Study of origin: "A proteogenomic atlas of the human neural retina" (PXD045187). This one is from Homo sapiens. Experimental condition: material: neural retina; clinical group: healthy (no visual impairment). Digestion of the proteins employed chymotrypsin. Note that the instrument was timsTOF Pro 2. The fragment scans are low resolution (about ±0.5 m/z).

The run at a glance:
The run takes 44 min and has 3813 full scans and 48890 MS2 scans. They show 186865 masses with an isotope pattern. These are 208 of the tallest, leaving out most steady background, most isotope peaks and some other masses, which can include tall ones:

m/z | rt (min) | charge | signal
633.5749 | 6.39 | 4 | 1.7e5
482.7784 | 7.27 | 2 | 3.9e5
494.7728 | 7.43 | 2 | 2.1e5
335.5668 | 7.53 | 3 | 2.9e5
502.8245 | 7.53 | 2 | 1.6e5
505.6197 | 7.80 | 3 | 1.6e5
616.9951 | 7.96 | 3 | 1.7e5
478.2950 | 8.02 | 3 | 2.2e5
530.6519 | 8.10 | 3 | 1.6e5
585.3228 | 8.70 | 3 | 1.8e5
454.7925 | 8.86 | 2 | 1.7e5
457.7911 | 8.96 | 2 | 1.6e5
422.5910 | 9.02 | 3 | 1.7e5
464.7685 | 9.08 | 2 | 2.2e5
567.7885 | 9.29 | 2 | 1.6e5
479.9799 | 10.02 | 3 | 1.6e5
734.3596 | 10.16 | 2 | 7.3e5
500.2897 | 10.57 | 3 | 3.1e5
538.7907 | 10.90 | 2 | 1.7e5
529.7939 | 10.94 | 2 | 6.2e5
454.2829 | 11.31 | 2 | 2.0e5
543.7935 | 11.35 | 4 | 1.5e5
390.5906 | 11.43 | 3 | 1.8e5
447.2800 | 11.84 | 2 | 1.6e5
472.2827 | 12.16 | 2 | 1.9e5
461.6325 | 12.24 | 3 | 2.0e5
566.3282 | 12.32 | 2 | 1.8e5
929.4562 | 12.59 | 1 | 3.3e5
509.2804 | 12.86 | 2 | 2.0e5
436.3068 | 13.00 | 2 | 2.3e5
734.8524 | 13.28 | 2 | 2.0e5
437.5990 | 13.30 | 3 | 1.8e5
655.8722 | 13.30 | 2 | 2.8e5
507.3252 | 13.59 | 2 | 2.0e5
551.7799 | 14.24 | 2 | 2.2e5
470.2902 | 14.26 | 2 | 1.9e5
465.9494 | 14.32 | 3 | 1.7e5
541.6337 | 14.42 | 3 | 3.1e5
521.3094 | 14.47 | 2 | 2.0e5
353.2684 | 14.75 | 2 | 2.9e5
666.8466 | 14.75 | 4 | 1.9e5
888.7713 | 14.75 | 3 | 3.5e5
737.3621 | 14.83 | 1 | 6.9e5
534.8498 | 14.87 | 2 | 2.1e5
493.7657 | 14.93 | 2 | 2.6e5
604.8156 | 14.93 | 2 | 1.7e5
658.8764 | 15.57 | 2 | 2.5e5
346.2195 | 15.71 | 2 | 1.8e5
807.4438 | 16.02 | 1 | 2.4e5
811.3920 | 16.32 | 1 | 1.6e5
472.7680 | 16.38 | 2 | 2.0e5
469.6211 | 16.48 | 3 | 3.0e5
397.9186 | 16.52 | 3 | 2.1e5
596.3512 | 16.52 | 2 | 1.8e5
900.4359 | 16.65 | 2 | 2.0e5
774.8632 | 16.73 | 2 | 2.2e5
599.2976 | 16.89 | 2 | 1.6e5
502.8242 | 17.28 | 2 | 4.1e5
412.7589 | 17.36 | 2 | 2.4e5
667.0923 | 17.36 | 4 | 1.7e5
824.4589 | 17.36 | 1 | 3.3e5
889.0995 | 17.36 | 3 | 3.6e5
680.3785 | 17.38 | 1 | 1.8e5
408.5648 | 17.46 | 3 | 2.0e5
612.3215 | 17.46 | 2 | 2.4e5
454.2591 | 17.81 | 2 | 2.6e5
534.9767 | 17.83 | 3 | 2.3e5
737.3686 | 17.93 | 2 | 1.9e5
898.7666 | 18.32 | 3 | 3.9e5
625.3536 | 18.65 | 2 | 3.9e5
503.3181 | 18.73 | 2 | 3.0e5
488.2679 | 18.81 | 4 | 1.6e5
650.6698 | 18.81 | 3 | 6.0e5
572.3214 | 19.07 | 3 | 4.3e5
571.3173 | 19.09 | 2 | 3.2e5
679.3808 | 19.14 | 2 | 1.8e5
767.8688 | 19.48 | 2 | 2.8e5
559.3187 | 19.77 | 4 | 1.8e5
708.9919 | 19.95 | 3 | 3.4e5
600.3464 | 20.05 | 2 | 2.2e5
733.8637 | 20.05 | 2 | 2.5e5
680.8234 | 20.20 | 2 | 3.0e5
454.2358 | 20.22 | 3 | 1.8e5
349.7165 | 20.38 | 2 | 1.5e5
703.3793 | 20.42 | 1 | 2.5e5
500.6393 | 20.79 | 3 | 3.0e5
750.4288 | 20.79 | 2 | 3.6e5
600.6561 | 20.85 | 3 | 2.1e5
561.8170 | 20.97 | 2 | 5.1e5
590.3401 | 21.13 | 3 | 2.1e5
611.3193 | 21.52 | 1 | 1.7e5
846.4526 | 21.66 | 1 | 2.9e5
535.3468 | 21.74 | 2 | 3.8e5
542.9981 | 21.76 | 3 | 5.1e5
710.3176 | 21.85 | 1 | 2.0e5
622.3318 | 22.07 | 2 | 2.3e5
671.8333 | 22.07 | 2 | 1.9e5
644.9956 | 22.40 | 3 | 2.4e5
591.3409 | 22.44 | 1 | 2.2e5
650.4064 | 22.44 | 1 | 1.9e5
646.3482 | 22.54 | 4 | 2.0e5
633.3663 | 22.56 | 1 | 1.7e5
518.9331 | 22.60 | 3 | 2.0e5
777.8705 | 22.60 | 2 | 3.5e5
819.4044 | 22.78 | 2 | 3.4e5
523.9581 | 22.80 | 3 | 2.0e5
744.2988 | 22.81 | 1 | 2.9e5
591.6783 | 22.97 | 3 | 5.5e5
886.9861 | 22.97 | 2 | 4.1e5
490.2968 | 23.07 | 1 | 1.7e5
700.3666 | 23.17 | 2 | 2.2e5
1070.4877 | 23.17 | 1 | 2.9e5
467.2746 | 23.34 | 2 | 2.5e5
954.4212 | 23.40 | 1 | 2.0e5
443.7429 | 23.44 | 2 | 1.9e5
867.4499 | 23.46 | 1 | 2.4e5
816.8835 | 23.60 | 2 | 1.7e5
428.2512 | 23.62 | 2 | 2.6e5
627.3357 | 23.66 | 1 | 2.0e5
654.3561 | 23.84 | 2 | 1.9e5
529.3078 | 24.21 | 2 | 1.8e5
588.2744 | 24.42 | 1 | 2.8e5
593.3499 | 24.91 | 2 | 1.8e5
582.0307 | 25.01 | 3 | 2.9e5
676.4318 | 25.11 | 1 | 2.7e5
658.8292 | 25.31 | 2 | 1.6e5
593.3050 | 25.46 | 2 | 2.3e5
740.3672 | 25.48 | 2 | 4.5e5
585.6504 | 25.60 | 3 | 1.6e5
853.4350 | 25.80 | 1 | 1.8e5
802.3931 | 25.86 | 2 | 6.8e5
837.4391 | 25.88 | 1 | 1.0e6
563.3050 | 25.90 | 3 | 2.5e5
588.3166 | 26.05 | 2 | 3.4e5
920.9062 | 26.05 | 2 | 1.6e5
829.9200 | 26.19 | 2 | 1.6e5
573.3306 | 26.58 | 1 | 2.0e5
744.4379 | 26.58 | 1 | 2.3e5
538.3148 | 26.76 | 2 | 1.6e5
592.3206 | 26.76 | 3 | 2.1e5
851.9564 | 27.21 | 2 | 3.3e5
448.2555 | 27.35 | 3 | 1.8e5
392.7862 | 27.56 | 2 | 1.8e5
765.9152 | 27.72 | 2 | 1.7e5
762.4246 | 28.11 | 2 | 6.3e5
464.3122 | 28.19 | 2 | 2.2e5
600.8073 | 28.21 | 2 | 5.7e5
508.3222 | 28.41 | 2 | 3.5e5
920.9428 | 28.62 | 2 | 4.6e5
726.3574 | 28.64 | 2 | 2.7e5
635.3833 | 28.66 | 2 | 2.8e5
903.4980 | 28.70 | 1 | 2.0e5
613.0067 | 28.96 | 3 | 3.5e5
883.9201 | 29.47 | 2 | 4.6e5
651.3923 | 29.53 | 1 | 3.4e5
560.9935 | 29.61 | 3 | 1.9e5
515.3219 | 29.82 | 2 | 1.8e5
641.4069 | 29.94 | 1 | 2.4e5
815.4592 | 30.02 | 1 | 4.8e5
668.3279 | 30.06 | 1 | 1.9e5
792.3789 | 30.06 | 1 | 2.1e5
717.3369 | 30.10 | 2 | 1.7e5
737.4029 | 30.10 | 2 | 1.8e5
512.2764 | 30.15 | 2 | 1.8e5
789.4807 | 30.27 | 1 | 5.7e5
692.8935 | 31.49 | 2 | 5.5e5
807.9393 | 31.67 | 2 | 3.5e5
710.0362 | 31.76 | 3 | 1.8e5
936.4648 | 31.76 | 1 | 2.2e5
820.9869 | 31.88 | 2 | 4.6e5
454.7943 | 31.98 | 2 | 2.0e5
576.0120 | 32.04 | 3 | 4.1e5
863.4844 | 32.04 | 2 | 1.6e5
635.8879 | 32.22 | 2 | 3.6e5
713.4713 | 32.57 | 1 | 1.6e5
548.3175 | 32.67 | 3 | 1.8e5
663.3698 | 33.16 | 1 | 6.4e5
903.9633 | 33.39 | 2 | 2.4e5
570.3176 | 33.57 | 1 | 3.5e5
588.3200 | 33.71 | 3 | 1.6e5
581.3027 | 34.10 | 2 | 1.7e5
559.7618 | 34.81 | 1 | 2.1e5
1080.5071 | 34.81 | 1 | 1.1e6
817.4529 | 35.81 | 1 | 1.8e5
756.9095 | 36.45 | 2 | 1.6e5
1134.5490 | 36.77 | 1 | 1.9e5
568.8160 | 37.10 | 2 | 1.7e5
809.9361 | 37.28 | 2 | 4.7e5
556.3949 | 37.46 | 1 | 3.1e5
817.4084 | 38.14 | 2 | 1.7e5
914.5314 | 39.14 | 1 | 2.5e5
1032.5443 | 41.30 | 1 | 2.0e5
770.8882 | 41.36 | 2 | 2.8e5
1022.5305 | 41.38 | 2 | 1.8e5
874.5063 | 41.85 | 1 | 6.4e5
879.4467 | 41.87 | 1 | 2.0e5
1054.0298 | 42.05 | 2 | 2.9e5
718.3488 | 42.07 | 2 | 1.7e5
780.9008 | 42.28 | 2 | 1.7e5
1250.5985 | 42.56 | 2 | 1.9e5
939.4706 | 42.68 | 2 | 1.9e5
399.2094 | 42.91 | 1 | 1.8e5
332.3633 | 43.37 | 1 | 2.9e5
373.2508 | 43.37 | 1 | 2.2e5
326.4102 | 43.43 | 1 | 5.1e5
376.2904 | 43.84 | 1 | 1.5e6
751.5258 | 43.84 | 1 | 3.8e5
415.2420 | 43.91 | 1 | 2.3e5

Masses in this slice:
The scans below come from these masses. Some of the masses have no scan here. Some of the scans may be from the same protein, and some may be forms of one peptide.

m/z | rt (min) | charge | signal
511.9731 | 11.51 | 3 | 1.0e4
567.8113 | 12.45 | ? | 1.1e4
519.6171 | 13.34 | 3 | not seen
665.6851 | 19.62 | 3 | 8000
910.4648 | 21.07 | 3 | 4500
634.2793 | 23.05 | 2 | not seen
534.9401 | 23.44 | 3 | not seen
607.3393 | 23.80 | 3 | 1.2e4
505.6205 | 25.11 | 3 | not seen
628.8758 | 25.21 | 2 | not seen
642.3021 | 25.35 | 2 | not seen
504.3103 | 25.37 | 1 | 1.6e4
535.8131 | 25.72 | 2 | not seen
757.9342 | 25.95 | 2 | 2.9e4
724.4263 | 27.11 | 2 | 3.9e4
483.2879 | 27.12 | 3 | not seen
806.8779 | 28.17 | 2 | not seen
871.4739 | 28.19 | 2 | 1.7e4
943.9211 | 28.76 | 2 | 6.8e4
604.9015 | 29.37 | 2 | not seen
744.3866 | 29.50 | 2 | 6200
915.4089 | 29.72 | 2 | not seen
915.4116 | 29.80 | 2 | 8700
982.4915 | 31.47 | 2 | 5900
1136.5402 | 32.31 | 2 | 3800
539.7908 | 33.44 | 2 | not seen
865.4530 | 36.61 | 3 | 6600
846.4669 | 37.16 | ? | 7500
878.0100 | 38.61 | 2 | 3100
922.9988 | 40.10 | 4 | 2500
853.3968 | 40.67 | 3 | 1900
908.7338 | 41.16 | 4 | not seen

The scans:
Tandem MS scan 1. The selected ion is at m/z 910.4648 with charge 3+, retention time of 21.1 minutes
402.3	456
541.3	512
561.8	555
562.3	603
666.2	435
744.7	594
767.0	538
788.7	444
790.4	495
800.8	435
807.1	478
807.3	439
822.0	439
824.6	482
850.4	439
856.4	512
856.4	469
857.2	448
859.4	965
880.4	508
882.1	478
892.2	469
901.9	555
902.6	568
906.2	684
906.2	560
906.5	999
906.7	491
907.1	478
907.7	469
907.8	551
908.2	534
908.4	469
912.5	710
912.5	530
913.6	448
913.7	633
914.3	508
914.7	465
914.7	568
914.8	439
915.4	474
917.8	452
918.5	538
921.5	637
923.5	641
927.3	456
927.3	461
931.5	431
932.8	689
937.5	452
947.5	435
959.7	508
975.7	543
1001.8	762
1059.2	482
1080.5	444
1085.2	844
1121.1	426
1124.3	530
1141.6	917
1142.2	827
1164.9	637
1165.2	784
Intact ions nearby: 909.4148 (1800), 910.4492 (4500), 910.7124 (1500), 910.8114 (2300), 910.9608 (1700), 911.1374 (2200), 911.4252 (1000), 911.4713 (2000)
Best match: unassigned

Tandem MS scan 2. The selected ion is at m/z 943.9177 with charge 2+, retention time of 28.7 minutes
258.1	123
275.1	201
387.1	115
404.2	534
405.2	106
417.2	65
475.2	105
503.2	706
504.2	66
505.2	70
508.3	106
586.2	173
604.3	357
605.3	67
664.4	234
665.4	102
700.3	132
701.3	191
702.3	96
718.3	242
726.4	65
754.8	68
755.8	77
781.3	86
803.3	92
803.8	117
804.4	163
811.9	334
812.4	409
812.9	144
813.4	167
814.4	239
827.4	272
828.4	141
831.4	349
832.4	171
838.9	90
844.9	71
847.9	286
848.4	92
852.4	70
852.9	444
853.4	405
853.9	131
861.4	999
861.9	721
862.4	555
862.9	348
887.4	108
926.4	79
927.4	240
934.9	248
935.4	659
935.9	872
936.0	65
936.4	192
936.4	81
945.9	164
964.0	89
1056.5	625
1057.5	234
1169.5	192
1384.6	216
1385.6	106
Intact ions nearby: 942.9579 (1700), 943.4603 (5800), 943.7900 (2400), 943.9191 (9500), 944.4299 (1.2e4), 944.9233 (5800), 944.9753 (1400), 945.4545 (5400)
Best match: NC(cam)EVTNLNDYRENVF
Est. probability: 99%
From: Acidic leucine-rich nuclear phosphoprotein 32 family member A (ANP32A, P39687)
Ion assignments: [(861.4, "b14++"), (503.2, "b4+"), (935.4, "precursor-H2O++"), (1056.5, "y8+"), (404.2, "b3+"), (604.3, "b5+"), (831.4, "b7+"), (811.9, "b13++"), (827.4, "y6+"), (718.3, "b6+"), (927.4, "b8-H2O+"), (814.4, "b7-NH3+"), (664.4, "y5+"), (1057.5, "y8+ M+1"), (1384.6, "y11+"), (275.1, "b2+"), (1169.5, "y9+"), (701.3, "b6-NH3+"), (586.2, "b5-H2O+"), (832.4, "b7+ M+1"), (828.4, "y6+ M+1"), (700.3, "b6-H2O+"), (258.1, "b2-NH3+"), (387.1, "b3-NH3+"), (405.2, "b3+ M+1"), (508.3, "y4+"), (1385.6, "y11+ M+1"), (475.2, "a4+"), (665.4, "y5+ M+1"), (702.3, "b6-NH3+ M+1"), (852.4, "b14-H2O++"), (754.8, "b12++"), (605.3, "b5+ M+1"), (504.2, "b4+ M+1")]

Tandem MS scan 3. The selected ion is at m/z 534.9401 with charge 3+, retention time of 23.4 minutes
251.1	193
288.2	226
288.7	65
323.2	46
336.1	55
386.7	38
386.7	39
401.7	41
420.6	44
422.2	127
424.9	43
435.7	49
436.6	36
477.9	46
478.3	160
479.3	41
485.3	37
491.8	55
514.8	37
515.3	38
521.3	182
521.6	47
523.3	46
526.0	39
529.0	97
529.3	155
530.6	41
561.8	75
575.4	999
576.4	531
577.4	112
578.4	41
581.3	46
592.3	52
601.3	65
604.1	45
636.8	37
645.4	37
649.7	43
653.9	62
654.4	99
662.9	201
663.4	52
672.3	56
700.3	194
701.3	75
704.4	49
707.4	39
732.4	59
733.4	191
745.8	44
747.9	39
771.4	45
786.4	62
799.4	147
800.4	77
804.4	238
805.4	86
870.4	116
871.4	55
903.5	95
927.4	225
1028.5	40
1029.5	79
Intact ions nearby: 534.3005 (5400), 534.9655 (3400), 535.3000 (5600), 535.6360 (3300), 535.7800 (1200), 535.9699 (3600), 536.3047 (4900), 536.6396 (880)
Best match: DYGQHVVAGTPGRVF
Est. probability: 99%
From: Eukaryotic initiation factor 4A-III (EIF4A3, P38919)
Ion assignments: [(575.4, "y5+"), (804.4, "y8+"), (288.2, "y5++"), (927.4, "b9+"), (662.9, "y13++"), (700.3, "b6+"), (251.1, "a2+"), (733.4, "y7+"), (478.3, "y4+"), (529.3, "precursor-H2O+++"), (799.4, "b7+"), (870.4, "b8+"), (903.5, "y9+"), (805.4, "y8+ M+1"), (800.4, "b7+ M+1"), (701.3, "b6+ M+1"), (601.3, "b5+"), (786.4, "y8-H2O+"), (871.4, "b8+ M+1"), (336.1, "b3+"), (435.7, "b8++"), (479.3, "y4+ M+1"), (1028.5, "b10+"), (514.8, "b10++")]

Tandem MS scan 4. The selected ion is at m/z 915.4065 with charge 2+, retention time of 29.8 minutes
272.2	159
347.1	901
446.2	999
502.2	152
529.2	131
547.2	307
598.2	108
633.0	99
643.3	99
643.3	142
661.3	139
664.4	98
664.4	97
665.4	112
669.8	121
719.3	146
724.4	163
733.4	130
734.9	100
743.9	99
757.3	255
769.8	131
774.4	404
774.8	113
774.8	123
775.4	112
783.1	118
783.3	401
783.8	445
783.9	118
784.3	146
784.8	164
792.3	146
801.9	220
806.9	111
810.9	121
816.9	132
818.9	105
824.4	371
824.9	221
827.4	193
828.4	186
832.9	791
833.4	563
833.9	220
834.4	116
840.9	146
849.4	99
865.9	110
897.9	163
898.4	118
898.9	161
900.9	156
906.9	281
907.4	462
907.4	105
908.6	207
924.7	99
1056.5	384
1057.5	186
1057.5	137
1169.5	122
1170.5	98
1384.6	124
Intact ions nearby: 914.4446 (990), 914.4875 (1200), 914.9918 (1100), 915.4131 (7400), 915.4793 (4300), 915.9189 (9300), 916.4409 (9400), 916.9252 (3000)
Relative to scan 2, the neutral mass is about 57.02 Da lighter. Shared peaks include that scan's y5+, y6+, y8+, y9+ and y11+. Shifted by that mass: scan 2's b3+ to 347.1, b4+ to 446.2, b5+ to 547.2, b6+ to 661.3, b7+ to 774.4.
Best match: NCEVTNLNDYRENVF
Est. probability: 99%
From: Acidic leucine-rich nuclear phosphoprotein 32 family member A (ANP32A, P39687)
Ion assignments: [(446.2, "b4+"), (347.1, "b3+"), (832.9, "b14++"), (774.4, "b7+"), (783.3, "b13++"), (1056.5, "y8+"), (547.2, "b5+"), (757.3, "b7-NH3+"), (827.4, "y6+"), (1057.5, "y8+ M+1"), (643.3, "b6-H2O+"), (661.3, "b6+"), (529.2, "b5-H2O+"), (1384.6, "y11+"), (1169.5, "y9+"), (806.9, "y13++"), (664.4, "y5+"), (1170.5, "y9+ M+1")]

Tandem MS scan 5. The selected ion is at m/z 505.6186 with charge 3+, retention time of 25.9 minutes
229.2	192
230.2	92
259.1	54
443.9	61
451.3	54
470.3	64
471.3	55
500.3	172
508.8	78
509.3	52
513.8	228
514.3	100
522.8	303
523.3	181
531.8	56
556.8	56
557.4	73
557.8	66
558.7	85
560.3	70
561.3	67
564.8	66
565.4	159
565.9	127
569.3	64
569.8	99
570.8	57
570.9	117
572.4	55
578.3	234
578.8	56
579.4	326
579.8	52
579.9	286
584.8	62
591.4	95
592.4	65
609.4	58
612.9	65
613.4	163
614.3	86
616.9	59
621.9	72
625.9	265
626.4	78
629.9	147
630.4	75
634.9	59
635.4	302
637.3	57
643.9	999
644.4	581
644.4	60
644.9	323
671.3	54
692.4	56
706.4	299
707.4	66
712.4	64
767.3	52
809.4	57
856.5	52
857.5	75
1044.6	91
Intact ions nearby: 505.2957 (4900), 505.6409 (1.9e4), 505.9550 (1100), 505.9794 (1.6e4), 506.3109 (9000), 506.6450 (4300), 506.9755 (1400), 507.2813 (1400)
Best match: SGNKIKDLSTIEPL
Est. probability: 70%
Other possibilities: SGNKLKDISTLEPL [25%]
I/L variants: identical fragment masses.
From: Acidic leucine-rich nuclear phosphoprotein 32 family member A (ANP32A, P39687) (or a close relative)
Ion assignments (top candidate): [(643.9, "b12++"), (579.4, "b11++"), (522.8, "b10++"), (513.8, "b10-H2O++"), (229.2, "y2+"), (500.3, "b5+"), (1044.6, "b10+"), (564.8, "y10++"), (692.4, "b13++"), (572.4, "y5+"), (259.1, "b3+"), (856.5, "b8+")]

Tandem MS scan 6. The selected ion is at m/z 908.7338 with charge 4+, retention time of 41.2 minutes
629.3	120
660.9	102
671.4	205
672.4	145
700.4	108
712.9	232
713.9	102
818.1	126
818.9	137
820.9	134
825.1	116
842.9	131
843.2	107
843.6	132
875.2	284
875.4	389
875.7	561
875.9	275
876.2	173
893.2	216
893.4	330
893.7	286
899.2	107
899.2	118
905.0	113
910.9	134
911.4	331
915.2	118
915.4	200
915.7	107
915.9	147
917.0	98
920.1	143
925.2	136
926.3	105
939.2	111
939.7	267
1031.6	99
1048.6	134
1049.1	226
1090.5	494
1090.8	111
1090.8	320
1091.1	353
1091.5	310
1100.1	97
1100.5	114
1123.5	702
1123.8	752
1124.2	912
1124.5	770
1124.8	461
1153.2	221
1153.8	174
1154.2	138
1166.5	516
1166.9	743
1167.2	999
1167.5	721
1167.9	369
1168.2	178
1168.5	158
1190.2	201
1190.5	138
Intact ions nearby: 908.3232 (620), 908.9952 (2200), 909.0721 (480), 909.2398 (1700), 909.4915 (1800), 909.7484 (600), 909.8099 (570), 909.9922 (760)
Best match: unassigned

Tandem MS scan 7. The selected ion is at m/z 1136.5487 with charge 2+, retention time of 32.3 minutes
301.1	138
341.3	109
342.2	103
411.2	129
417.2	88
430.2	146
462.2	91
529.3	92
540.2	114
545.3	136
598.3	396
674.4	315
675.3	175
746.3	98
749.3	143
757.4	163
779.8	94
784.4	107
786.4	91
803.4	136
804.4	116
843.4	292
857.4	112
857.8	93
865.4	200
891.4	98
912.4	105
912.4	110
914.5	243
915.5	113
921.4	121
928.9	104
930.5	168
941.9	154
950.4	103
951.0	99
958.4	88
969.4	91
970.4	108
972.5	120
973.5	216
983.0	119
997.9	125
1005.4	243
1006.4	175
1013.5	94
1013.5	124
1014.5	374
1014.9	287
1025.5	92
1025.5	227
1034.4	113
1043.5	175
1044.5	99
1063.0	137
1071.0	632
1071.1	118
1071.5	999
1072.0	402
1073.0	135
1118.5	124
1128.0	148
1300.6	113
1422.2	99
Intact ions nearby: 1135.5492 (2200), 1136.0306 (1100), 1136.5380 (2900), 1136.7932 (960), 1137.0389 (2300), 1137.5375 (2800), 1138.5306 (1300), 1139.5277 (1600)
Best match: VAGIQEGTSAEQEGLQEGDQIL
Est. probability: 90%
From: Tight junction protein 2 (TJP2, Q9UDY2)
Ion assignments: [(598.3, "b6+"), (674.4, "y6+"), (843.4, "b9+"), (914.5, "b10+"), (1025.5, "b11-H2O+"), (675.3, "y6+ M+1"), (1043.5, "b11+"), (545.3, "y5+"), (972.5, "y9+"), (915.5, "y8+"), (1300.6, "b13+"), (341.3, "b4+"), (784.4, "y7-H2O+"), (1044.5, "b11+ M+1")]

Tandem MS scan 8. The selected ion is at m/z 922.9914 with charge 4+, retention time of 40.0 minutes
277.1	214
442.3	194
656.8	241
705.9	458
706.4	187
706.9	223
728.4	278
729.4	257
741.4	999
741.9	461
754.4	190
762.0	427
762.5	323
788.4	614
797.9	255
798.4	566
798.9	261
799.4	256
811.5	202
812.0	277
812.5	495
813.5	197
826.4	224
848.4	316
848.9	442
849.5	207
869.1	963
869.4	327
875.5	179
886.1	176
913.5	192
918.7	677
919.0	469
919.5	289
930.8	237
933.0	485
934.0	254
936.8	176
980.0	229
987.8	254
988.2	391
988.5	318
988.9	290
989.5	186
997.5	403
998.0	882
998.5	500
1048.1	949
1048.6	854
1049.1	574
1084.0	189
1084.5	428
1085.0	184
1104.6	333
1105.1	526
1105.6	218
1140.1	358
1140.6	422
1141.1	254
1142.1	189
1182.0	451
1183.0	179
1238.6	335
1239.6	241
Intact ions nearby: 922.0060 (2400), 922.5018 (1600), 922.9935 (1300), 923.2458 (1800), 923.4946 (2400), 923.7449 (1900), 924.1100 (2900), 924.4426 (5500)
Best match: IKNVC(cam)LPPEMEVALTEDQVPALKTEAPLAKDGVL
Est. probability: 90%
From: Microtubule-associated protein 4 (MAP4, P27816)
Ion assignments: [(741.4, "b13++"), (1048.1, "y20++"), (998.0, "y19++"), (918.7, "precursor-H2O++++"), (1105.1, "y21++"), (812.5, "y8+"), (933.0, "y18++"), (705.9, "b12++"), (1084.5, "b19++"), (762.0, "y15++"), (1140.6, "y22++"), (988.2, "y28+++"), (848.4, "b15++"), (728.4, "b6+"), (797.9, "b14++"), (811.5, "y16++"), (813.5, "y8+ M+1"), (442.3, "y9++"), (875.5, "y17++")]

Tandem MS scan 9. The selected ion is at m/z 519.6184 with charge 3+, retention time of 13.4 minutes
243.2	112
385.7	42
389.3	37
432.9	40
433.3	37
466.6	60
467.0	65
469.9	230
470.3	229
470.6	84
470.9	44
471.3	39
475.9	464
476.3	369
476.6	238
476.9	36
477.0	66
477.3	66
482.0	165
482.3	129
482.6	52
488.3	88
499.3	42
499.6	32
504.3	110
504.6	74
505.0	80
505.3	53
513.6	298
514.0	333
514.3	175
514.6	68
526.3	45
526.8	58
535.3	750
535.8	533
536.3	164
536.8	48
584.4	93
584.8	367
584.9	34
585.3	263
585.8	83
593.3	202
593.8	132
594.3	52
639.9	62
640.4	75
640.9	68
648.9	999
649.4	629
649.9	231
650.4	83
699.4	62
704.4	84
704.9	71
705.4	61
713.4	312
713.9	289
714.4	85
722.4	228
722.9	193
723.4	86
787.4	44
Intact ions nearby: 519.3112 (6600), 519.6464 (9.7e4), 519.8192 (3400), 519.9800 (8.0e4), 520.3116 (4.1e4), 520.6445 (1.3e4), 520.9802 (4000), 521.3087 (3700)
Best match: ELRNRTPSDVKEL
Est. probability: 99%
From: Acidic leucine-rich nuclear phosphoprotein 32 family member A (ANP32A, P39687) (or a close relative)
Ion assignments: [(648.9, "b11++"), (535.3, "b9++"), (475.9, "b12+++"), (584.8, "b10++"), (713.4, "b12++"), (243.2, "b2+"), (488.3, "y4+"), (704.4, "b12-H2O++"), (787.4, "y7+"), (389.3, "y3+")]

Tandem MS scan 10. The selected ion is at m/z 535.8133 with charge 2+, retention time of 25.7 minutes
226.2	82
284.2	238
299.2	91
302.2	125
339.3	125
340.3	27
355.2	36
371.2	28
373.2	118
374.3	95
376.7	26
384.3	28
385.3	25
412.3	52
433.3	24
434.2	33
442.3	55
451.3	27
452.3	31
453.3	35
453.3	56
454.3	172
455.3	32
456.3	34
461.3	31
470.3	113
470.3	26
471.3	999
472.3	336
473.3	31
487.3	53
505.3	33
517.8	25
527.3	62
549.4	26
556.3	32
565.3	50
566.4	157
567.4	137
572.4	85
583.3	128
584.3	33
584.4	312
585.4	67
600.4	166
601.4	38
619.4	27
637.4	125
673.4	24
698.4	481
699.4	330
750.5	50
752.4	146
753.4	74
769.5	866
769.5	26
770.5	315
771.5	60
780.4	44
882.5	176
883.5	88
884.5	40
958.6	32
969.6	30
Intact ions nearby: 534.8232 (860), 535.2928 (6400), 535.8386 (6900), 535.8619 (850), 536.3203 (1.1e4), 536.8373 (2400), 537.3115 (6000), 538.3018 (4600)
Best match: TSIANLPKLN
Est. probability: 99%
From: Acidic leucine-rich nuclear phosphoprotein 32 family member A (ANP32A, P39687) (or a close relative)
Ion assignments: [(471.3, "y4+"), (769.5, "y7+"), (698.4, "y6+"), (472.3, "y4+ M+1"), (584.4, "y5+"), (284.2, "b3-H2O+"), (882.5, "y8+"), (454.3, "y4-NH3+"), (600.4, "b6+"), (566.4, "y5-H2O+"), (752.4, "y7-NH3+"), (583.3, "b6-NH3+"), (302.2, "b3+"), (373.2, "b4+"), (470.3, "b5-NH3+"), (374.3, "y3+"), (883.5, "y8+ M+1"), (572.4, "a6+"), (753.4, "y7-NH3+ M+1"), (585.4, "y5+ M+1"), (453.3, "y4-H2O+"), (487.3, "b5+"), (601.4, "b6+ M+1"), (355.2, "b4-H2O+"), (455.3, "y4-NH3+ M+1"), (969.6, "y9+")]

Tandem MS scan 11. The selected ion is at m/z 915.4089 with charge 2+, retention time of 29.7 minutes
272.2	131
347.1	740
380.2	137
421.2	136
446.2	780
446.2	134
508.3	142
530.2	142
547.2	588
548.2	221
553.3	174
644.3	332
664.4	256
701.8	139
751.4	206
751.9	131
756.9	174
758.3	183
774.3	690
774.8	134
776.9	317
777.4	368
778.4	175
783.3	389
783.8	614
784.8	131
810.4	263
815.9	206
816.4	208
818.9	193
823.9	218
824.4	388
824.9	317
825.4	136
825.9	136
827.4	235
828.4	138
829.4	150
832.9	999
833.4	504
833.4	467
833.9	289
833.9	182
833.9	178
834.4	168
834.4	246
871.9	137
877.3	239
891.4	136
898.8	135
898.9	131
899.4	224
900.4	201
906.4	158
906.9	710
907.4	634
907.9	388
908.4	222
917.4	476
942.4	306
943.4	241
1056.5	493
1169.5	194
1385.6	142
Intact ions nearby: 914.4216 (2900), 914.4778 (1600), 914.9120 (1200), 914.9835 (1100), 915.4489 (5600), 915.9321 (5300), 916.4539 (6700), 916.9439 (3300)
Same precursor as scan 4 and at about the same time. The peaks in common include that scan's b5+, b7+, b13++, b14++, y5+, y6+, y8+ and y9+.
Best match: NCEVTNLNDYRENVF
Est. probability: 99%
From: Acidic leucine-rich nuclear phosphoprotein 32 family member A (ANP32A, P39687)
Ion assignments: [(832.9, "b14++"), (446.2, "b4+"), (347.1, "b3+"), (906.9, "precursor-H2O++"), (774.3, "b7+"), (547.2, "b5+"), (1056.5, "y8+"), (783.3, "b13++"), (644.3, "b6-NH3+"), (942.4, "y7+"), (810.4, "y6-NH3+"), (664.4, "y5+"), (827.4, "y6+"), (548.2, "b5+ M+1"), (1169.5, "y9+"), (508.3, "y4+"), (530.2, "b5-NH3+"), (828.4, "y6+ M+1")]

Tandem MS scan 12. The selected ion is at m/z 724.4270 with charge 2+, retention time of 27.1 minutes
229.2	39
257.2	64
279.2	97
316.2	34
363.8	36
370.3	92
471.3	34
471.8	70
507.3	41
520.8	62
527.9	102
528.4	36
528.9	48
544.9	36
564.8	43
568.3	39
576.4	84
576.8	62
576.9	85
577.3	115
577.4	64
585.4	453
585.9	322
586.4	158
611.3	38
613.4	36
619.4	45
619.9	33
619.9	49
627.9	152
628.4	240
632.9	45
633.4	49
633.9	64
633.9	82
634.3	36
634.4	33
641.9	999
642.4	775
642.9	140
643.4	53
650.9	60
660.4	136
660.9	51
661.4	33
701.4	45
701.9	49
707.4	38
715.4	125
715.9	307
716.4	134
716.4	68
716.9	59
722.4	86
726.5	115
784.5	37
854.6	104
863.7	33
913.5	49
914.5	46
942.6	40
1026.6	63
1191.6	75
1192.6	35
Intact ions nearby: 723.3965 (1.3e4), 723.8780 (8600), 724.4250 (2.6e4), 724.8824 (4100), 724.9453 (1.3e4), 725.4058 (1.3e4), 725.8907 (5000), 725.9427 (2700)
Best match: KKLENLKSLDLF
Est. probability: 99%
From: Acidic leucine-rich nuclear phosphoprotein 32 family member A (ANP32A, P39687)
Ion assignments: [(641.9, "b11++"), (585.4, "a5+ or b10++"), (660.4, "y11++"), (715.4, "precursor-H2O++"), (726.5, "b6+"), (577.3, "y5-NH3+"), (854.6, "b7+"), (527.9, "b9++"), (279.2, "y2+"), (370.3, "b3+"), (722.4, "y6+"), (576.4, "y5-H2O+ or b10-H2O++"), (1191.6, "y10+"), (257.2, "b2+"), (507.3, "y4+"), (229.2, "a2+"), (613.4, "b5+"), (1192.6, "y10+ M+1"), (471.3, "a4+")]

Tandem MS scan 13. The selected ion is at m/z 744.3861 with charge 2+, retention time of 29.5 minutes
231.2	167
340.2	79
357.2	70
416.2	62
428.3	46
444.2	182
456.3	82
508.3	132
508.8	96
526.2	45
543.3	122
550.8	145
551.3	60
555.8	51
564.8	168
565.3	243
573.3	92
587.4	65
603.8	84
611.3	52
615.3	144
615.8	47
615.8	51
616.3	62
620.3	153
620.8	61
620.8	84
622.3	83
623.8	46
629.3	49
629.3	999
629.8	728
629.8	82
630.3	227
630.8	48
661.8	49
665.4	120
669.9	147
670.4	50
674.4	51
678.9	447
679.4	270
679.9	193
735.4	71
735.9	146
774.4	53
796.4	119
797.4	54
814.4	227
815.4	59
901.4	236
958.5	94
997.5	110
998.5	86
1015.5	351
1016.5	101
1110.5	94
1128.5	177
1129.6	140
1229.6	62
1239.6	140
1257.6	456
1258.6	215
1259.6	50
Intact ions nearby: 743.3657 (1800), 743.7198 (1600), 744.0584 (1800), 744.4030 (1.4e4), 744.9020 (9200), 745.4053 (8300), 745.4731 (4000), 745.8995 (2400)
Best match: ELSDNRVSGGLEVL
Est. probability: 99%
From: Acidic leucine-rich nuclear phosphoprotein 32 family member A (ANP32A, P39687)
Ion assignments: [(629.3, "b12++"), (1257.6, "b12+"), (678.9, "b13++"), (1015.5, "b10+"), (901.4, "b8+"), (814.4, "b7+"), (1258.6, "b12+ M+1"), (1128.5, "b11+"), (564.8, "b11++"), (231.2, "y2+"), (1129.6, "b11+ M+1"), (1239.6, "b12-H2O+"), (508.3, "b10++"), (796.4, "b7-H2O+"), (997.5, "b10-H2O+"), (1016.5, "b10+ M+1"), (958.5, "b9+"), (1110.5, "b11-H2O+"), (456.3, "y4-NH3+ or y9-H2O++"), (735.4, "precursor-H2O++"), (587.4, "y6+"), (1229.6, "a12+"), (815.4, "b7+ M+1"), (674.4, "y7+")]

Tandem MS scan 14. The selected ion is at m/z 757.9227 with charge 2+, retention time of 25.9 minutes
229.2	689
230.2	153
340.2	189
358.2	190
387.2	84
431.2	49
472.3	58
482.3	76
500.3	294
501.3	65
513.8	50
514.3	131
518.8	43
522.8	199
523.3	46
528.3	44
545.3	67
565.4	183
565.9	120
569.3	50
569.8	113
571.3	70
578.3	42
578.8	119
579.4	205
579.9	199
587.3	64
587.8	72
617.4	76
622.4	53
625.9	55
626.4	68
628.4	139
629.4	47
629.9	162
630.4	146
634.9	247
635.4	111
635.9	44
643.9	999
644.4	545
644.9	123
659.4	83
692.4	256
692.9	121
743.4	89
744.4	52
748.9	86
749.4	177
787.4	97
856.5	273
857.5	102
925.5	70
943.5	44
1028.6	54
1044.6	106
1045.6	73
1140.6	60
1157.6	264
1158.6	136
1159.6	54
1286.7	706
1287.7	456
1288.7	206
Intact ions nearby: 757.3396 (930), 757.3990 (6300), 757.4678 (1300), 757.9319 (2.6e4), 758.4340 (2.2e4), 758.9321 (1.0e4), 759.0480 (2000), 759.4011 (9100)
Best match: SGNKIKDLSTIEPL
Est. probability: 70%
Other possibilities: SGNKLKDISTLEPL [25%]
I/L variants: identical fragment masses.
From: Acidic leucine-rich nuclear phosphoprotein 32 family member A (ANP32A, P39687) (or a close relative)
Ion assignments (top candidate): [(643.9, "b12++"), (1286.7, "b12+"), (229.2, "y2+"), (1287.7, "b12+ M+1"), (500.3, "b5+"), (856.5, "b8+"), (1157.6, "b11+"), (692.4, "b13++"), (579.4, "b11++"), (522.8, "b10++"), (358.2, "y3+"), (340.2, "y3-H2O+"), (628.4, "b6+"), (1158.6, "b11+ M+1"), (1044.6, "b10+"), (857.5, "b8+ M+1"), (743.4, "b7+"), (748.9, "precursor-H2O++"), (387.2, "b4+"), (659.4, "y6+"), (482.3, "b5-H2O+"), (1045.6, "b10+ M+1"), (925.5, "b9-H2O+"), (501.3, "b5+ M+1"), (1140.6, "b11-NH3+"), (472.3, "a5+"), (744.4, "b7+ M+1"), (629.4, "b6+ M+1"), (943.5, "b9+")]

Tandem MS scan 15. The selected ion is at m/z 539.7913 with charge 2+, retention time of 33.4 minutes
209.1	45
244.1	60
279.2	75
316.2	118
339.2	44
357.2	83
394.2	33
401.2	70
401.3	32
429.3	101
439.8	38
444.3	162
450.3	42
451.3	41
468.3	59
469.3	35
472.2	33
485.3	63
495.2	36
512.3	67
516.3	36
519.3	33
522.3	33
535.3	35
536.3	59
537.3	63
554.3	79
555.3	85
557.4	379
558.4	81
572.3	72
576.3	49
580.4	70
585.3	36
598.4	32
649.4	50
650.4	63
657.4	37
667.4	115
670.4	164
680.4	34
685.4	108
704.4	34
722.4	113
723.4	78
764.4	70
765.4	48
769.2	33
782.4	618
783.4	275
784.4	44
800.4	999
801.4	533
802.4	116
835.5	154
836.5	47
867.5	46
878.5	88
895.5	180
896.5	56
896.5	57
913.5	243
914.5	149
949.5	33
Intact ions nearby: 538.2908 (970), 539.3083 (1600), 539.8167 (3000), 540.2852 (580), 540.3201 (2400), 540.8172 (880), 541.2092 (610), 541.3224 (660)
Relative to scan 12, the neutral mass is about 369.27 Da lighter. The peaks in common include that scan's y2+ and y6+. Moved by the same mass: that scan's b5+ to 244.1 (b2+ here), b6+ to 357.2 (b3+ here), b7+ to 485.3 (b4+ here).
Best match: ENLKSLDLF
Est. probability: 99%
From: Acidic leucine-rich nuclear phosphoprotein 32 family member A (ANP32A, P39687) (or a close relative)
Ion assignments: [(800.4, "b7+"), (782.4, "b7-H2O+"), (801.4, "b7+ M+1"), (913.5, "b8+"), (895.5, "b8-H2O+"), (835.5, "y7+"), (914.5, "b8+ M+1"), (667.4, "b6-H2O+"), (722.4, "y6+"), (685.4, "b6+"), (555.3, "b5-NH3+"), (357.2, "b3+"), (554.3, "b5-H2O+"), (279.2, "y2+"), (572.3, "b5+"), (485.3, "b4+"), (244.1, "b2+"), (468.3, "b4-NH3+"), (576.3, "y5-H2O+"), (836.5, "y7+ M+1"), (339.2, "b3-H2O+"), (657.4, "a6+"), (704.4, "y6-H2O+"), (949.5, "y8+"), (394.2, "y3+")]

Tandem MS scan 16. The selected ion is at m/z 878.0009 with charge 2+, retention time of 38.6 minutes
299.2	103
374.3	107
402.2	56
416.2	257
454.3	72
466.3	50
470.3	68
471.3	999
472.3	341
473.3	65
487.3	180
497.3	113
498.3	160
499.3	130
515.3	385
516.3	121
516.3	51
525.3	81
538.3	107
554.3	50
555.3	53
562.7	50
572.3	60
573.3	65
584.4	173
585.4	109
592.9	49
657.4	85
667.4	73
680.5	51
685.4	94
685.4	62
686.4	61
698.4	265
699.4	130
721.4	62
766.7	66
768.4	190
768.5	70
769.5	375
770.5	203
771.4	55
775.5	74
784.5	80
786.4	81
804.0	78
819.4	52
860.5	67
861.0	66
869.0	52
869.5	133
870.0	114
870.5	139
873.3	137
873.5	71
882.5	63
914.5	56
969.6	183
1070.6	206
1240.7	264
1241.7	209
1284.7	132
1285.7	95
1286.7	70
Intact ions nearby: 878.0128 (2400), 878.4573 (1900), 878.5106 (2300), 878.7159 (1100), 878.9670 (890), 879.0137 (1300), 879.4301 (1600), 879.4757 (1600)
Relative to scan 10, this peptide measures about 684.38 Da heavier. Recurring here: scan 10's y3+, y4+, y5+, y6+, y7+, y8+ and y9+. Moved by the same mass: scan 10's b6+ to 1284.7 (b13+ here).
Best match: STINVGLTSIANLPKLN
Est. probability: 99%
From: Acidic leucine-rich nuclear phosphoprotein 32 family member A (ANP32A, P39687)
Ion assignments: [(471.3, "y4+"), (515.3, "b5+"), (769.5, "y7+"), (472.3, "y4+ M+1"), (698.4, "y6+"), (1240.7, "y12+"), (416.2, "b4+"), (1241.7, "y12+ M+1"), (1070.6, "y10+"), (770.5, "y7+ M+1"), (768.4, "b8-H2O+"), (969.6, "y9+"), (487.3, "a5+"), (584.4, "y5+"), (498.3, "b5-NH3+"), (1284.7, "b13+"), (699.4, "y6+ M+1"), (516.3, "b5+ M+1"), (497.3, "b5-H2O+"), (374.3, "y3+"), (1285.7, "b13+ M+1"), (685.4, "b7+"), (657.4, "a7+"), (786.4, "b8+"), (667.4, "b7-H2O+"), (454.3, "y4-NH3+"), (873.5, "b9+"), (882.5, "y8+"), (572.3, "b6+"), (555.3, "b6-NH3+"), (869.0, "precursor-H2O++"), (680.5, "y6-H2O+"), (554.3, "b6-H2O+")]

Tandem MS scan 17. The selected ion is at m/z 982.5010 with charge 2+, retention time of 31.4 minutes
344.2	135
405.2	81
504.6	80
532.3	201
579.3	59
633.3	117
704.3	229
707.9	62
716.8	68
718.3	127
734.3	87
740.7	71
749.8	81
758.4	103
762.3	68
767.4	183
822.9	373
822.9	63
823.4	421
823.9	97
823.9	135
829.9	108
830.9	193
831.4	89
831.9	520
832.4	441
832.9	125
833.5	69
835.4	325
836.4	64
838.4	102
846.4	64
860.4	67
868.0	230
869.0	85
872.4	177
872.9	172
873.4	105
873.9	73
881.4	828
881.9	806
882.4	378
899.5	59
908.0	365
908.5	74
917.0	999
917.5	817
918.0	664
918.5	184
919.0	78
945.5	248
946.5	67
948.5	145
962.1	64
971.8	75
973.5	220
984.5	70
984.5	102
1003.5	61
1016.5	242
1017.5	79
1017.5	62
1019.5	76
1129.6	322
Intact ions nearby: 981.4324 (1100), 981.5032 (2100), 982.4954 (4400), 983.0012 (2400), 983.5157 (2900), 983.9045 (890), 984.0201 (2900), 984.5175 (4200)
Best match: TEISSAEKVALSSETEVAL
Est. probability: 99%
From: Microtubule-associated protein 4 (MAP4, P27816)
Ion assignments: [(917.0, "b18++"), (881.4, "b17++"), (831.9, "b16++"), (835.4, "y8+"), (1129.6, "b11+"), (945.5, "b9+"), (1016.5, "b10+"), (868.0, "y17++"), (973.5, "precursor-H2O++"), (532.3, "y5+"), (767.4, "y15++ or b15++"), (948.5, "y9+"), (344.2, "b3+"), (718.3, "b7+"), (758.4, "y15-H2O++ or b15-H2O++"), (1017.5, "b10+ M+1"), (1019.5, "y10+"), (946.5, "b9+ M+1"), (846.4, "b8+"), (836.4, "y8+ M+1")]

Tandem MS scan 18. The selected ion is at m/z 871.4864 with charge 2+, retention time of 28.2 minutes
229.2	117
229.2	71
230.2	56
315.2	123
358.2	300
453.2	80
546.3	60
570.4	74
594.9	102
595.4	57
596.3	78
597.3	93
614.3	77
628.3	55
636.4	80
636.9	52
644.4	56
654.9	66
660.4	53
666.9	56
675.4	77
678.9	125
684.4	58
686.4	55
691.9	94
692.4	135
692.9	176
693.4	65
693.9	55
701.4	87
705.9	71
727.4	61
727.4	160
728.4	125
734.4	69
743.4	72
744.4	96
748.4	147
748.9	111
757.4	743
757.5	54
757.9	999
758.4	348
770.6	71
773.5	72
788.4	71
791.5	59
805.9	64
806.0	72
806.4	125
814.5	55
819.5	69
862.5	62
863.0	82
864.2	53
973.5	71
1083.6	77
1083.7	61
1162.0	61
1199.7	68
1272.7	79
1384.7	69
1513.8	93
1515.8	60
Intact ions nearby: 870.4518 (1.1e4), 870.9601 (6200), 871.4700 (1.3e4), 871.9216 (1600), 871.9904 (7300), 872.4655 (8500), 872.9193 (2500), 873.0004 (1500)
Best match: NLSGNKIKDLSTIEPL
Est. probability: 70%
Other possibilities: NLSGNKLKDISTLEPL [25%]
I/L variants: identical fragment masses.
From: Acidic leucine-rich nuclear phosphoprotein 32 family member A (ANP32A, P39687) (or a close relative)
Ion assignments (top candidate): [(757.9, "y14++"), (757.4, "b14++"), (358.2, "y3+"), (692.9, "b13++"), (727.4, "b7+"), (315.2, "b3+"), (229.2, "y2+"), (597.3, "b6-NH3+"), (1513.8, "b14+"), (453.2, "y4-H2O+"), (596.3, "b6-H2O+"), (614.3, "b6+"), (1083.6, "b10+"), (1384.7, "b13+"), (862.5, "precursor-H2O++"), (814.5, "y15++")]

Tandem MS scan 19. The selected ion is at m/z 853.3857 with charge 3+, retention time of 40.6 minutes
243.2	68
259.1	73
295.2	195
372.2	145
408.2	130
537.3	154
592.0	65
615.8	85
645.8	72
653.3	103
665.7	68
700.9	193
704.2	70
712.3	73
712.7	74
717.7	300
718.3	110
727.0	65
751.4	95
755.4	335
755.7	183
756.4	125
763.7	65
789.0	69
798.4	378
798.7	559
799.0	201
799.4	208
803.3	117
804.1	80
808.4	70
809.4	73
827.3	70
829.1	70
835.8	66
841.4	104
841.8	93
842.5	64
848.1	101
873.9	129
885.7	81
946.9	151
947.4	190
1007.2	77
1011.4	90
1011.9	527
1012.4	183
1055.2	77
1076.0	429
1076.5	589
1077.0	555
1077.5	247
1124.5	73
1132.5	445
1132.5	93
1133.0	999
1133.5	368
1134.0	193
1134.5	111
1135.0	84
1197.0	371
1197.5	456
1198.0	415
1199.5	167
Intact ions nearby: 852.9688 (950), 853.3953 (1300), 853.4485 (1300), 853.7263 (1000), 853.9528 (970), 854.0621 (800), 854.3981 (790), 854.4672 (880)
Best match: DNSRSNEGKLEGLTDEFEELEF
Est. probability: 99%
From: Acidic leucine-rich nuclear phosphoprotein 32 family member A (ANP32A, P39687)
Ion assignments: [(1133.0, "b20++"), (1076.5, "b19++"), (798.7, "b21+++"), (1011.9, "b18++"), (1197.5, "b21++"), (755.4, "b20+++"), (717.7, "b19+++"), (295.2, "y2+"), (700.9, "b13++"), (947.4, "b17++"), (537.3, "y4+"), (408.2, "y3+"), (873.9, "b16++"), (803.3, "b7+"), (751.4, "b14++"), (615.8, "b11++")]

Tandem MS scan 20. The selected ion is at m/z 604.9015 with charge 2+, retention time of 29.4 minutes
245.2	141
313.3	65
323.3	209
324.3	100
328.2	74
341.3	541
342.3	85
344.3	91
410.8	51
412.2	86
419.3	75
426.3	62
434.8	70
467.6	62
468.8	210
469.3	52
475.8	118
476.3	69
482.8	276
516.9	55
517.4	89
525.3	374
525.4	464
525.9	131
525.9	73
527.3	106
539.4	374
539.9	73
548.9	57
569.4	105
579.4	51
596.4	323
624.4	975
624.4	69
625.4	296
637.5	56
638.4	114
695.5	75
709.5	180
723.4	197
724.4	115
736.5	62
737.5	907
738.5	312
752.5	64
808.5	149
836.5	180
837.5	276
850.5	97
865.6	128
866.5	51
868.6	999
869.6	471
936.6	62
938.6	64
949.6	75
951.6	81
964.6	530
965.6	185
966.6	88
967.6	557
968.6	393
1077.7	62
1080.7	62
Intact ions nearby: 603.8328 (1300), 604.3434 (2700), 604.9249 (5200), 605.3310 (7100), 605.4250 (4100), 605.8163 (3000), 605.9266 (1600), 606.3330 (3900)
Best match: KIVPAKDLVLL
Est. probability: 99%
From: Microtubule-associated protein 4 (MAP4, P27816)
Ion assignments: [(868.6, "y8+"), (967.6, "y9+"), (341.3, "b3+"), (964.6, "b9+"), (869.6, "y8+ M+1"), (968.6, "y9+ M+1"), (539.4, "b10++"), (482.8, "b9++"), (837.5, "a8+"), (323.3, "b3-H2O+"), (965.6, "b9+ M+1"), (245.2, "y2+"), (865.6, "b8+"), (850.5, "y8-H2O+"), (344.3, "y3+"), (949.6, "y9-H2O+"), (434.8, "y8++"), (313.3, "a3+"), (752.5, "b7+"), (936.6, "a9+"), (1080.7, "y10+"), (1077.7, "b10+"), (637.5, "b6+"), (866.5, "b8+ M+1")]

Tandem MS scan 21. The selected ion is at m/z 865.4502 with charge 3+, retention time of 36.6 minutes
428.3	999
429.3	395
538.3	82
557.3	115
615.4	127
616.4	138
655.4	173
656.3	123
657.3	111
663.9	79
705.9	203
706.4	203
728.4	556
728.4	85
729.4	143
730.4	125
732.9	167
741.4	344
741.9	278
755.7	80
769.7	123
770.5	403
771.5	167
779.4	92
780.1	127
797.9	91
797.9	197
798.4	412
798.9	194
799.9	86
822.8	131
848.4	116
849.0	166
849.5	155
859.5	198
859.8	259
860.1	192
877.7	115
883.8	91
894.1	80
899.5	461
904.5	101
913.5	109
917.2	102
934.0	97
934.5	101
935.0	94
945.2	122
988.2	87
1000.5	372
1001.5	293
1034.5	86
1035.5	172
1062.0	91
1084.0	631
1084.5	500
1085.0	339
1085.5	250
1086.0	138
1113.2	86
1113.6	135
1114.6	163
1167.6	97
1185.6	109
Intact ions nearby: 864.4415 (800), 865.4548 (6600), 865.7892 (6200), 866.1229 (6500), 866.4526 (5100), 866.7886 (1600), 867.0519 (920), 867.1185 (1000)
Relative to scan 8, this peptide measures about 1094.61 Da lighter. Shared peaks include that scan's b6+, b12++, b13++, b14++ and b15++. Shifted by that mass, divided by the ion's charge: that scan's y21++ to 557.3 (y10++ here).
Best match: IKNVC(cam)LPPEMEVALTEDQVPALK
Est. probability: 99%
From: Microtubule-associated protein 4 (MAP4, P27816)
Ion assignments: [(428.3, "y4+"), (1084.0, "b19++"), (728.4, "b6+"), (899.5, "y8+"), (770.5, "y7+"), (429.3, "y4+ M+1"), (1000.5, "y9+"), (741.4, "b13++"), (1001.5, "y9+ M+1"), (859.8, "precursor-H2O+++"), (705.9, "b12++"), (797.9, "b14++"), (655.4, "y6+"), (771.5, "y7+ M+1"), (1113.6, "y10+"), (615.4, "b5+"), (848.4, "b15++"), (557.3, "y10++"), (934.5, "y17++"), (1034.5, "b18++ or b9-NH3+")]

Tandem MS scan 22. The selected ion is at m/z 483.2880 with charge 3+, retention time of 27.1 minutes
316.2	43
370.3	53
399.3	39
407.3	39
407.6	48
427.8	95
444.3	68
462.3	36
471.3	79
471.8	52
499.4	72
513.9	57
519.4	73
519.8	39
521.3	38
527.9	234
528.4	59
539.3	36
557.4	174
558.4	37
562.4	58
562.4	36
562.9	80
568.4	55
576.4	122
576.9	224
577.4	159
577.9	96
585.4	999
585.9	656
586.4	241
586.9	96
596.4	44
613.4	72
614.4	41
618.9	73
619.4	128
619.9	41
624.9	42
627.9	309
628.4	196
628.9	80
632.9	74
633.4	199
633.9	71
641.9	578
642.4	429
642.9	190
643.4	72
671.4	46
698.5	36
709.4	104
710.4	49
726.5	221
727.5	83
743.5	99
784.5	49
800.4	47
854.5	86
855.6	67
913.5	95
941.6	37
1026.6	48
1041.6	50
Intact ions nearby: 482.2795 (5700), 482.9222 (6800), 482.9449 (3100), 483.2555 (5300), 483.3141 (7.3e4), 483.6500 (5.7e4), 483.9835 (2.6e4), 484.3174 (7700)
Same neutral mass as scan 12, in a different charge state and at about the same time. Recurring here: scan 12's b3+, b5+, b6+, b7+, b9++ and b11++.
Best match: KKLENLKSLDLF
Est. probability: 99%
From: Acidic leucine-rich nuclear phosphoprotein 32 family member A (ANP32A, P39687)
Ion assignments: [(585.4, "b10++"), (641.9, "b11++"), (527.9, "b9++"), (726.5, "b6+"), (576.4, "y5-H2O+ or b10-H2O++"), (427.8, "b7++"), (854.5, "b7+"), (727.5, "b6+ M+1"), (499.4, "b4+"), (613.4, "b5+"), (370.3, "b3+"), (941.6, "b8+")]

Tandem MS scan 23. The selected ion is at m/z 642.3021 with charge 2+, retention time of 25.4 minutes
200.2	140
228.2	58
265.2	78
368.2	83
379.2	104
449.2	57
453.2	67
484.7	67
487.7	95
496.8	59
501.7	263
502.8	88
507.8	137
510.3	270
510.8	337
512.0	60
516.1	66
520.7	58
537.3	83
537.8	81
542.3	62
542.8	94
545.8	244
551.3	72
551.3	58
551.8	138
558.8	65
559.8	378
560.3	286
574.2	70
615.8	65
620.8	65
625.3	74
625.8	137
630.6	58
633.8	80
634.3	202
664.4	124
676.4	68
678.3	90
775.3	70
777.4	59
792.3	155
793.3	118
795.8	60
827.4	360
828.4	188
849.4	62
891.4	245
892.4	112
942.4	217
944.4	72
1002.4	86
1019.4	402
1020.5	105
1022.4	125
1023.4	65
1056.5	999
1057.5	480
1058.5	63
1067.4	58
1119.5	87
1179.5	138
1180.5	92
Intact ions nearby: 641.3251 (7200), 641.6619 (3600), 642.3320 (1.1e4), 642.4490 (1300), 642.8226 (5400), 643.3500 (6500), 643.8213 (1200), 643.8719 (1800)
Relative to scan 4, this peptide measures about 546.21 Da lighter. The peaks in common include scan 4's y5+, y6+ and y8+. Shifted by that mass, divided by the ion's charge: scan 4's b7+ to 228.2 (b2+ here), b13++ to 510.3 (b8++ here), b14++ to 559.8 (b9++ here).
Best match: NLNDYRENVF
Est. probability: 99%
From: Acidic leucine-rich nuclear phosphoprotein 32 family member A (ANP32A, P39687)
Ion assignments: [(1056.5, "y8+"), (1057.5, "y8+ M+1"), (1019.4, "b8+"), (559.8, "b9++"), (827.4, "y6+"), (510.3, "b8++"), (942.4, "y7+"), (828.4, "y6+ M+1"), (200.2, "a2+"), (664.4, "y5+"), (1020.5, "b8+ M+1"), (379.2, "y3+"), (1002.4, "b8-NH3+"), (265.2, "y2+"), (453.2, "b7++"), (228.2, "b2+")]

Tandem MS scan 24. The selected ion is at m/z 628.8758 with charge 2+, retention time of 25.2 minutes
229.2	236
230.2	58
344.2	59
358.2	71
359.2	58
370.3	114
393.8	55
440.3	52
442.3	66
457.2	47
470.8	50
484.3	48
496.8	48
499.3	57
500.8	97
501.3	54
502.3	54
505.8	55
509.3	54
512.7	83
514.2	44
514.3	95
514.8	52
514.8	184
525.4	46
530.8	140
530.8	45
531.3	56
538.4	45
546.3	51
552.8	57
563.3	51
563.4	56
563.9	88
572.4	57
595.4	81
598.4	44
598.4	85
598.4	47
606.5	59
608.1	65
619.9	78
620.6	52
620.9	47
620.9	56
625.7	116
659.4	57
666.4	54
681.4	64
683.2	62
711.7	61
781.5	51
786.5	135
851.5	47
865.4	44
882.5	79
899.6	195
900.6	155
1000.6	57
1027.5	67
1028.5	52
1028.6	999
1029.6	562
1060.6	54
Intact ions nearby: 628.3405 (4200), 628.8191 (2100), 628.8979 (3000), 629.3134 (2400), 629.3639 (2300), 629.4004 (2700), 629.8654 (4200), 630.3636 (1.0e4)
Best match: KIKDLSTIEPL
Est. probability: 99%
From: Acidic leucine-rich nuclear phosphoprotein 32 family member A (ANP32A, P39687) (or a close relative)
Ion assignments: [(1028.6, "b9+"), (1029.6, "b9+ M+1"), (229.2, "y2+"), (899.6, "b8+"), (514.8, "b9++"), (786.5, "b7+"), (370.3, "b3+"), (598.4, "b5+"), (882.5, "b8-NH3+"), (619.9, "precursor-H2O++"), (358.2, "y3+"), (572.4, "y5+"), (659.4, "y6+"), (1000.6, "a9+"), (457.2, "a4+")]

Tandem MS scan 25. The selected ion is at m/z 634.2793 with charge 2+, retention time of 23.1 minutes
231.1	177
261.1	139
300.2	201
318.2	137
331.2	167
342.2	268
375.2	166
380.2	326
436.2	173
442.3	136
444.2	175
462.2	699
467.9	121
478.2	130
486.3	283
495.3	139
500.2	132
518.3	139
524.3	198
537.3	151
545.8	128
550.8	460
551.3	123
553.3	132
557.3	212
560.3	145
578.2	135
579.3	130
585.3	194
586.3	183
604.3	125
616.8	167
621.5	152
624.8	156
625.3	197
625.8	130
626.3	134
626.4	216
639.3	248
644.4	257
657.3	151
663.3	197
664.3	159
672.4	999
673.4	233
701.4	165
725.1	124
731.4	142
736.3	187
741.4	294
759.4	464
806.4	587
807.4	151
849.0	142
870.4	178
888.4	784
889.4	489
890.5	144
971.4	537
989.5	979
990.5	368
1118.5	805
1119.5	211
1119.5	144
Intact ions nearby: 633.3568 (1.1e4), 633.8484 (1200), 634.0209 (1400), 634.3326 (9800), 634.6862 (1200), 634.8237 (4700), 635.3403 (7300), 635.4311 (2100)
Best match: KDMSPLSETEM
Est. probability: 99%
From: Microtubule-associated protein 4 (MAP4, P27816)
Ion assignments: [(672.4, "b6+"), (989.5, "b9+"), (1118.5, "b10+"), (888.4, "b8+"), (462.2, "b4+"), (806.4, "y7+"), (971.4, "b9-H2O+"), (889.4, "b8+ M+1"), (759.4, "b7+"), (990.5, "b9+ M+1"), (380.2, "y3+"), (741.4, "b7-H2O+"), (644.4, "a6+"), (673.4, "b6+ M+1"), (1119.5, "b10+ M+1"), (625.3, "precursor-H2O++"), (870.4, "b8-H2O+"), (444.2, "b4-H2O+"), (375.2, "b3+"), (807.4, "y7+ M+1"), (731.4, "a7+"), (261.1, "y2-H2O+"), (578.2, "y5-H2O+")]

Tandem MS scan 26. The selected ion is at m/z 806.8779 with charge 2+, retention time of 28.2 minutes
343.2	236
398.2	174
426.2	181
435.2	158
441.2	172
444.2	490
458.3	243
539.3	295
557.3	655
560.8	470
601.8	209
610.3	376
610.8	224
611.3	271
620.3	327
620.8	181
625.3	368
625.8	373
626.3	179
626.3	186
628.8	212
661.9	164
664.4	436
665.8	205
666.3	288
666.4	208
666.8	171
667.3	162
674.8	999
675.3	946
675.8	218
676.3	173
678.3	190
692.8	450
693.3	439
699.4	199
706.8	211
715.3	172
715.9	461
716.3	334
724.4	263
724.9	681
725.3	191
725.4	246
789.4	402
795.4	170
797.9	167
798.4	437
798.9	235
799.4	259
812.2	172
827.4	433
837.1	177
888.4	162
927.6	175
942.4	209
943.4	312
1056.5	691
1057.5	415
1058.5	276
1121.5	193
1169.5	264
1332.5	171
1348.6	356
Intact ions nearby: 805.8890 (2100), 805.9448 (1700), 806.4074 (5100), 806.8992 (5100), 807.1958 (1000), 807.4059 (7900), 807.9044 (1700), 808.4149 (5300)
Against scan 4, the neutral mass is about 217.06 Da lighter. Recurring here: that scan's y5+, y6+, y8+ and y9+. Shifted by that mass, divided by the ion's charge: that scan's b6+ to 444.2 (b4+ here), b7+ to 557.3 (b5+ here), b13++ to 674.8 (b11++ here), b14++ to 724.4 (b12++ here).
Best match: EVTNLNDYRENVF
Est. probability: 99%
From: Acidic leucine-rich nuclear phosphoprotein 32 family member A (ANP32A, P39687)
Ion assignments: [(674.8, "b11++"), (1056.5, "y8+"), (557.3, "b5+"), (444.2, "b4+"), (692.8, "y11++"), (664.4, "y5+"), (827.4, "y6+"), (1057.5, "y8+ M+1"), (1348.6, "b11+"), (539.3, "b5-H2O+"), (1169.5, "y9+"), (724.4, "b12++"), (942.4, "y7+"), (426.2, "b4-H2O+"), (797.9, "precursor-H2O++")]

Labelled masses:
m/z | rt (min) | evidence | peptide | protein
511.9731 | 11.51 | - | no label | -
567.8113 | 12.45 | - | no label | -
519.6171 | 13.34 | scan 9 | ELRNRTPSDVKEL | ANP32A (or a close relative)
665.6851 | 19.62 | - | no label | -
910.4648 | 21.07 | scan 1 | no label | -
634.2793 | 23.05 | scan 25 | KDMSPLSETEM | MAP4
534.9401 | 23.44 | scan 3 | DYGQHVVAGTPGRVF | EIF4A3
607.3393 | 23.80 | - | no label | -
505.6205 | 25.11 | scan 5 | SGNKIKDLSTIEPL (I or L uncertain) | ANP32A (or a close relative)
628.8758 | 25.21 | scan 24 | KIKDLSTIEPL | ANP32A (or a close relative)
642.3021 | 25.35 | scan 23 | NLNDYRENVF | ANP32A
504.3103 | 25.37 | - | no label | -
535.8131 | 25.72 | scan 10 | TSIANLPKLN | ANP32A (or a close relative)
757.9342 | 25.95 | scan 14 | SGNKIKDLSTIEPL (I or L uncertain) | ANP32A (or a close relative)
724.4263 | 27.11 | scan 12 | KKLENLKSLDLF | ANP32A
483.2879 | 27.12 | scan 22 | KKLENLKSLDLF | ANP32A
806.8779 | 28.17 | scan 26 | EVTNLNDYRENVF | ANP32A
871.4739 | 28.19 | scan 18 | NLSGNKIKDLSTIEPL (I or L uncertain) | ANP32A (or a close relative)
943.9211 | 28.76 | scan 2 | NC(cam)EVTNLNDYRENVF | ANP32A
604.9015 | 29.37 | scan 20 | KIVPAKDLVLL | MAP4
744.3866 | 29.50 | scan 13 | ELSDNRVSGGLEVL | ANP32A
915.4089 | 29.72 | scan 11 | NCEVTNLNDYRENVF | ANP32A
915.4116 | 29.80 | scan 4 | NCEVTNLNDYRENVF | ANP32A
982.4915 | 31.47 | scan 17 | TEISSAEKVALSSETEVAL | MAP4
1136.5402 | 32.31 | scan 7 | VAGIQEGTSAEQEGLQEGDQIL | TJP2
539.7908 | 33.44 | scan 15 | ENLKSLDLF | ANP32A (or a close relative)
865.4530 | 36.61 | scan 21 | IKNVC(cam)LPPEMEVALTEDQVPALK | MAP4
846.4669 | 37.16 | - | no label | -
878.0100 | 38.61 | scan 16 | STINVGLTSIANLPKLN | ANP32A
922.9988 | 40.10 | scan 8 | IKNVC(cam)LPPEMEVALTEDQVPALKTEAPLAKDGVL | MAP4
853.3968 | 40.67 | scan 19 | DNSRSNEGKLEGLTDEFEELEF | ANP32A
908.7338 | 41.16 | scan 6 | no label | -

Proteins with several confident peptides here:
- Scans 2, 4, 5, 9, 10, 11, 12, 13, 14, 15, 16, 18, 19, 22, 23, 24 and 26: 13 peptides of Acidic leucine-rich nuclear phosphoprotein 32 family member A (ANP32A, P39687). These scans cover residues 10-22, 25-46, 48-64, 70-83 and 94-136 of its 249 residues. 6 of the peptides could also come from a close relative.
- Scans 8, 17, 20, 21 and 25: 5 peptides of Microtubule-associated protein 4 (MAP4, P27816). These scans cover residues 403-413, 428-446, 504-514 and 531-564 of its 1152 residues.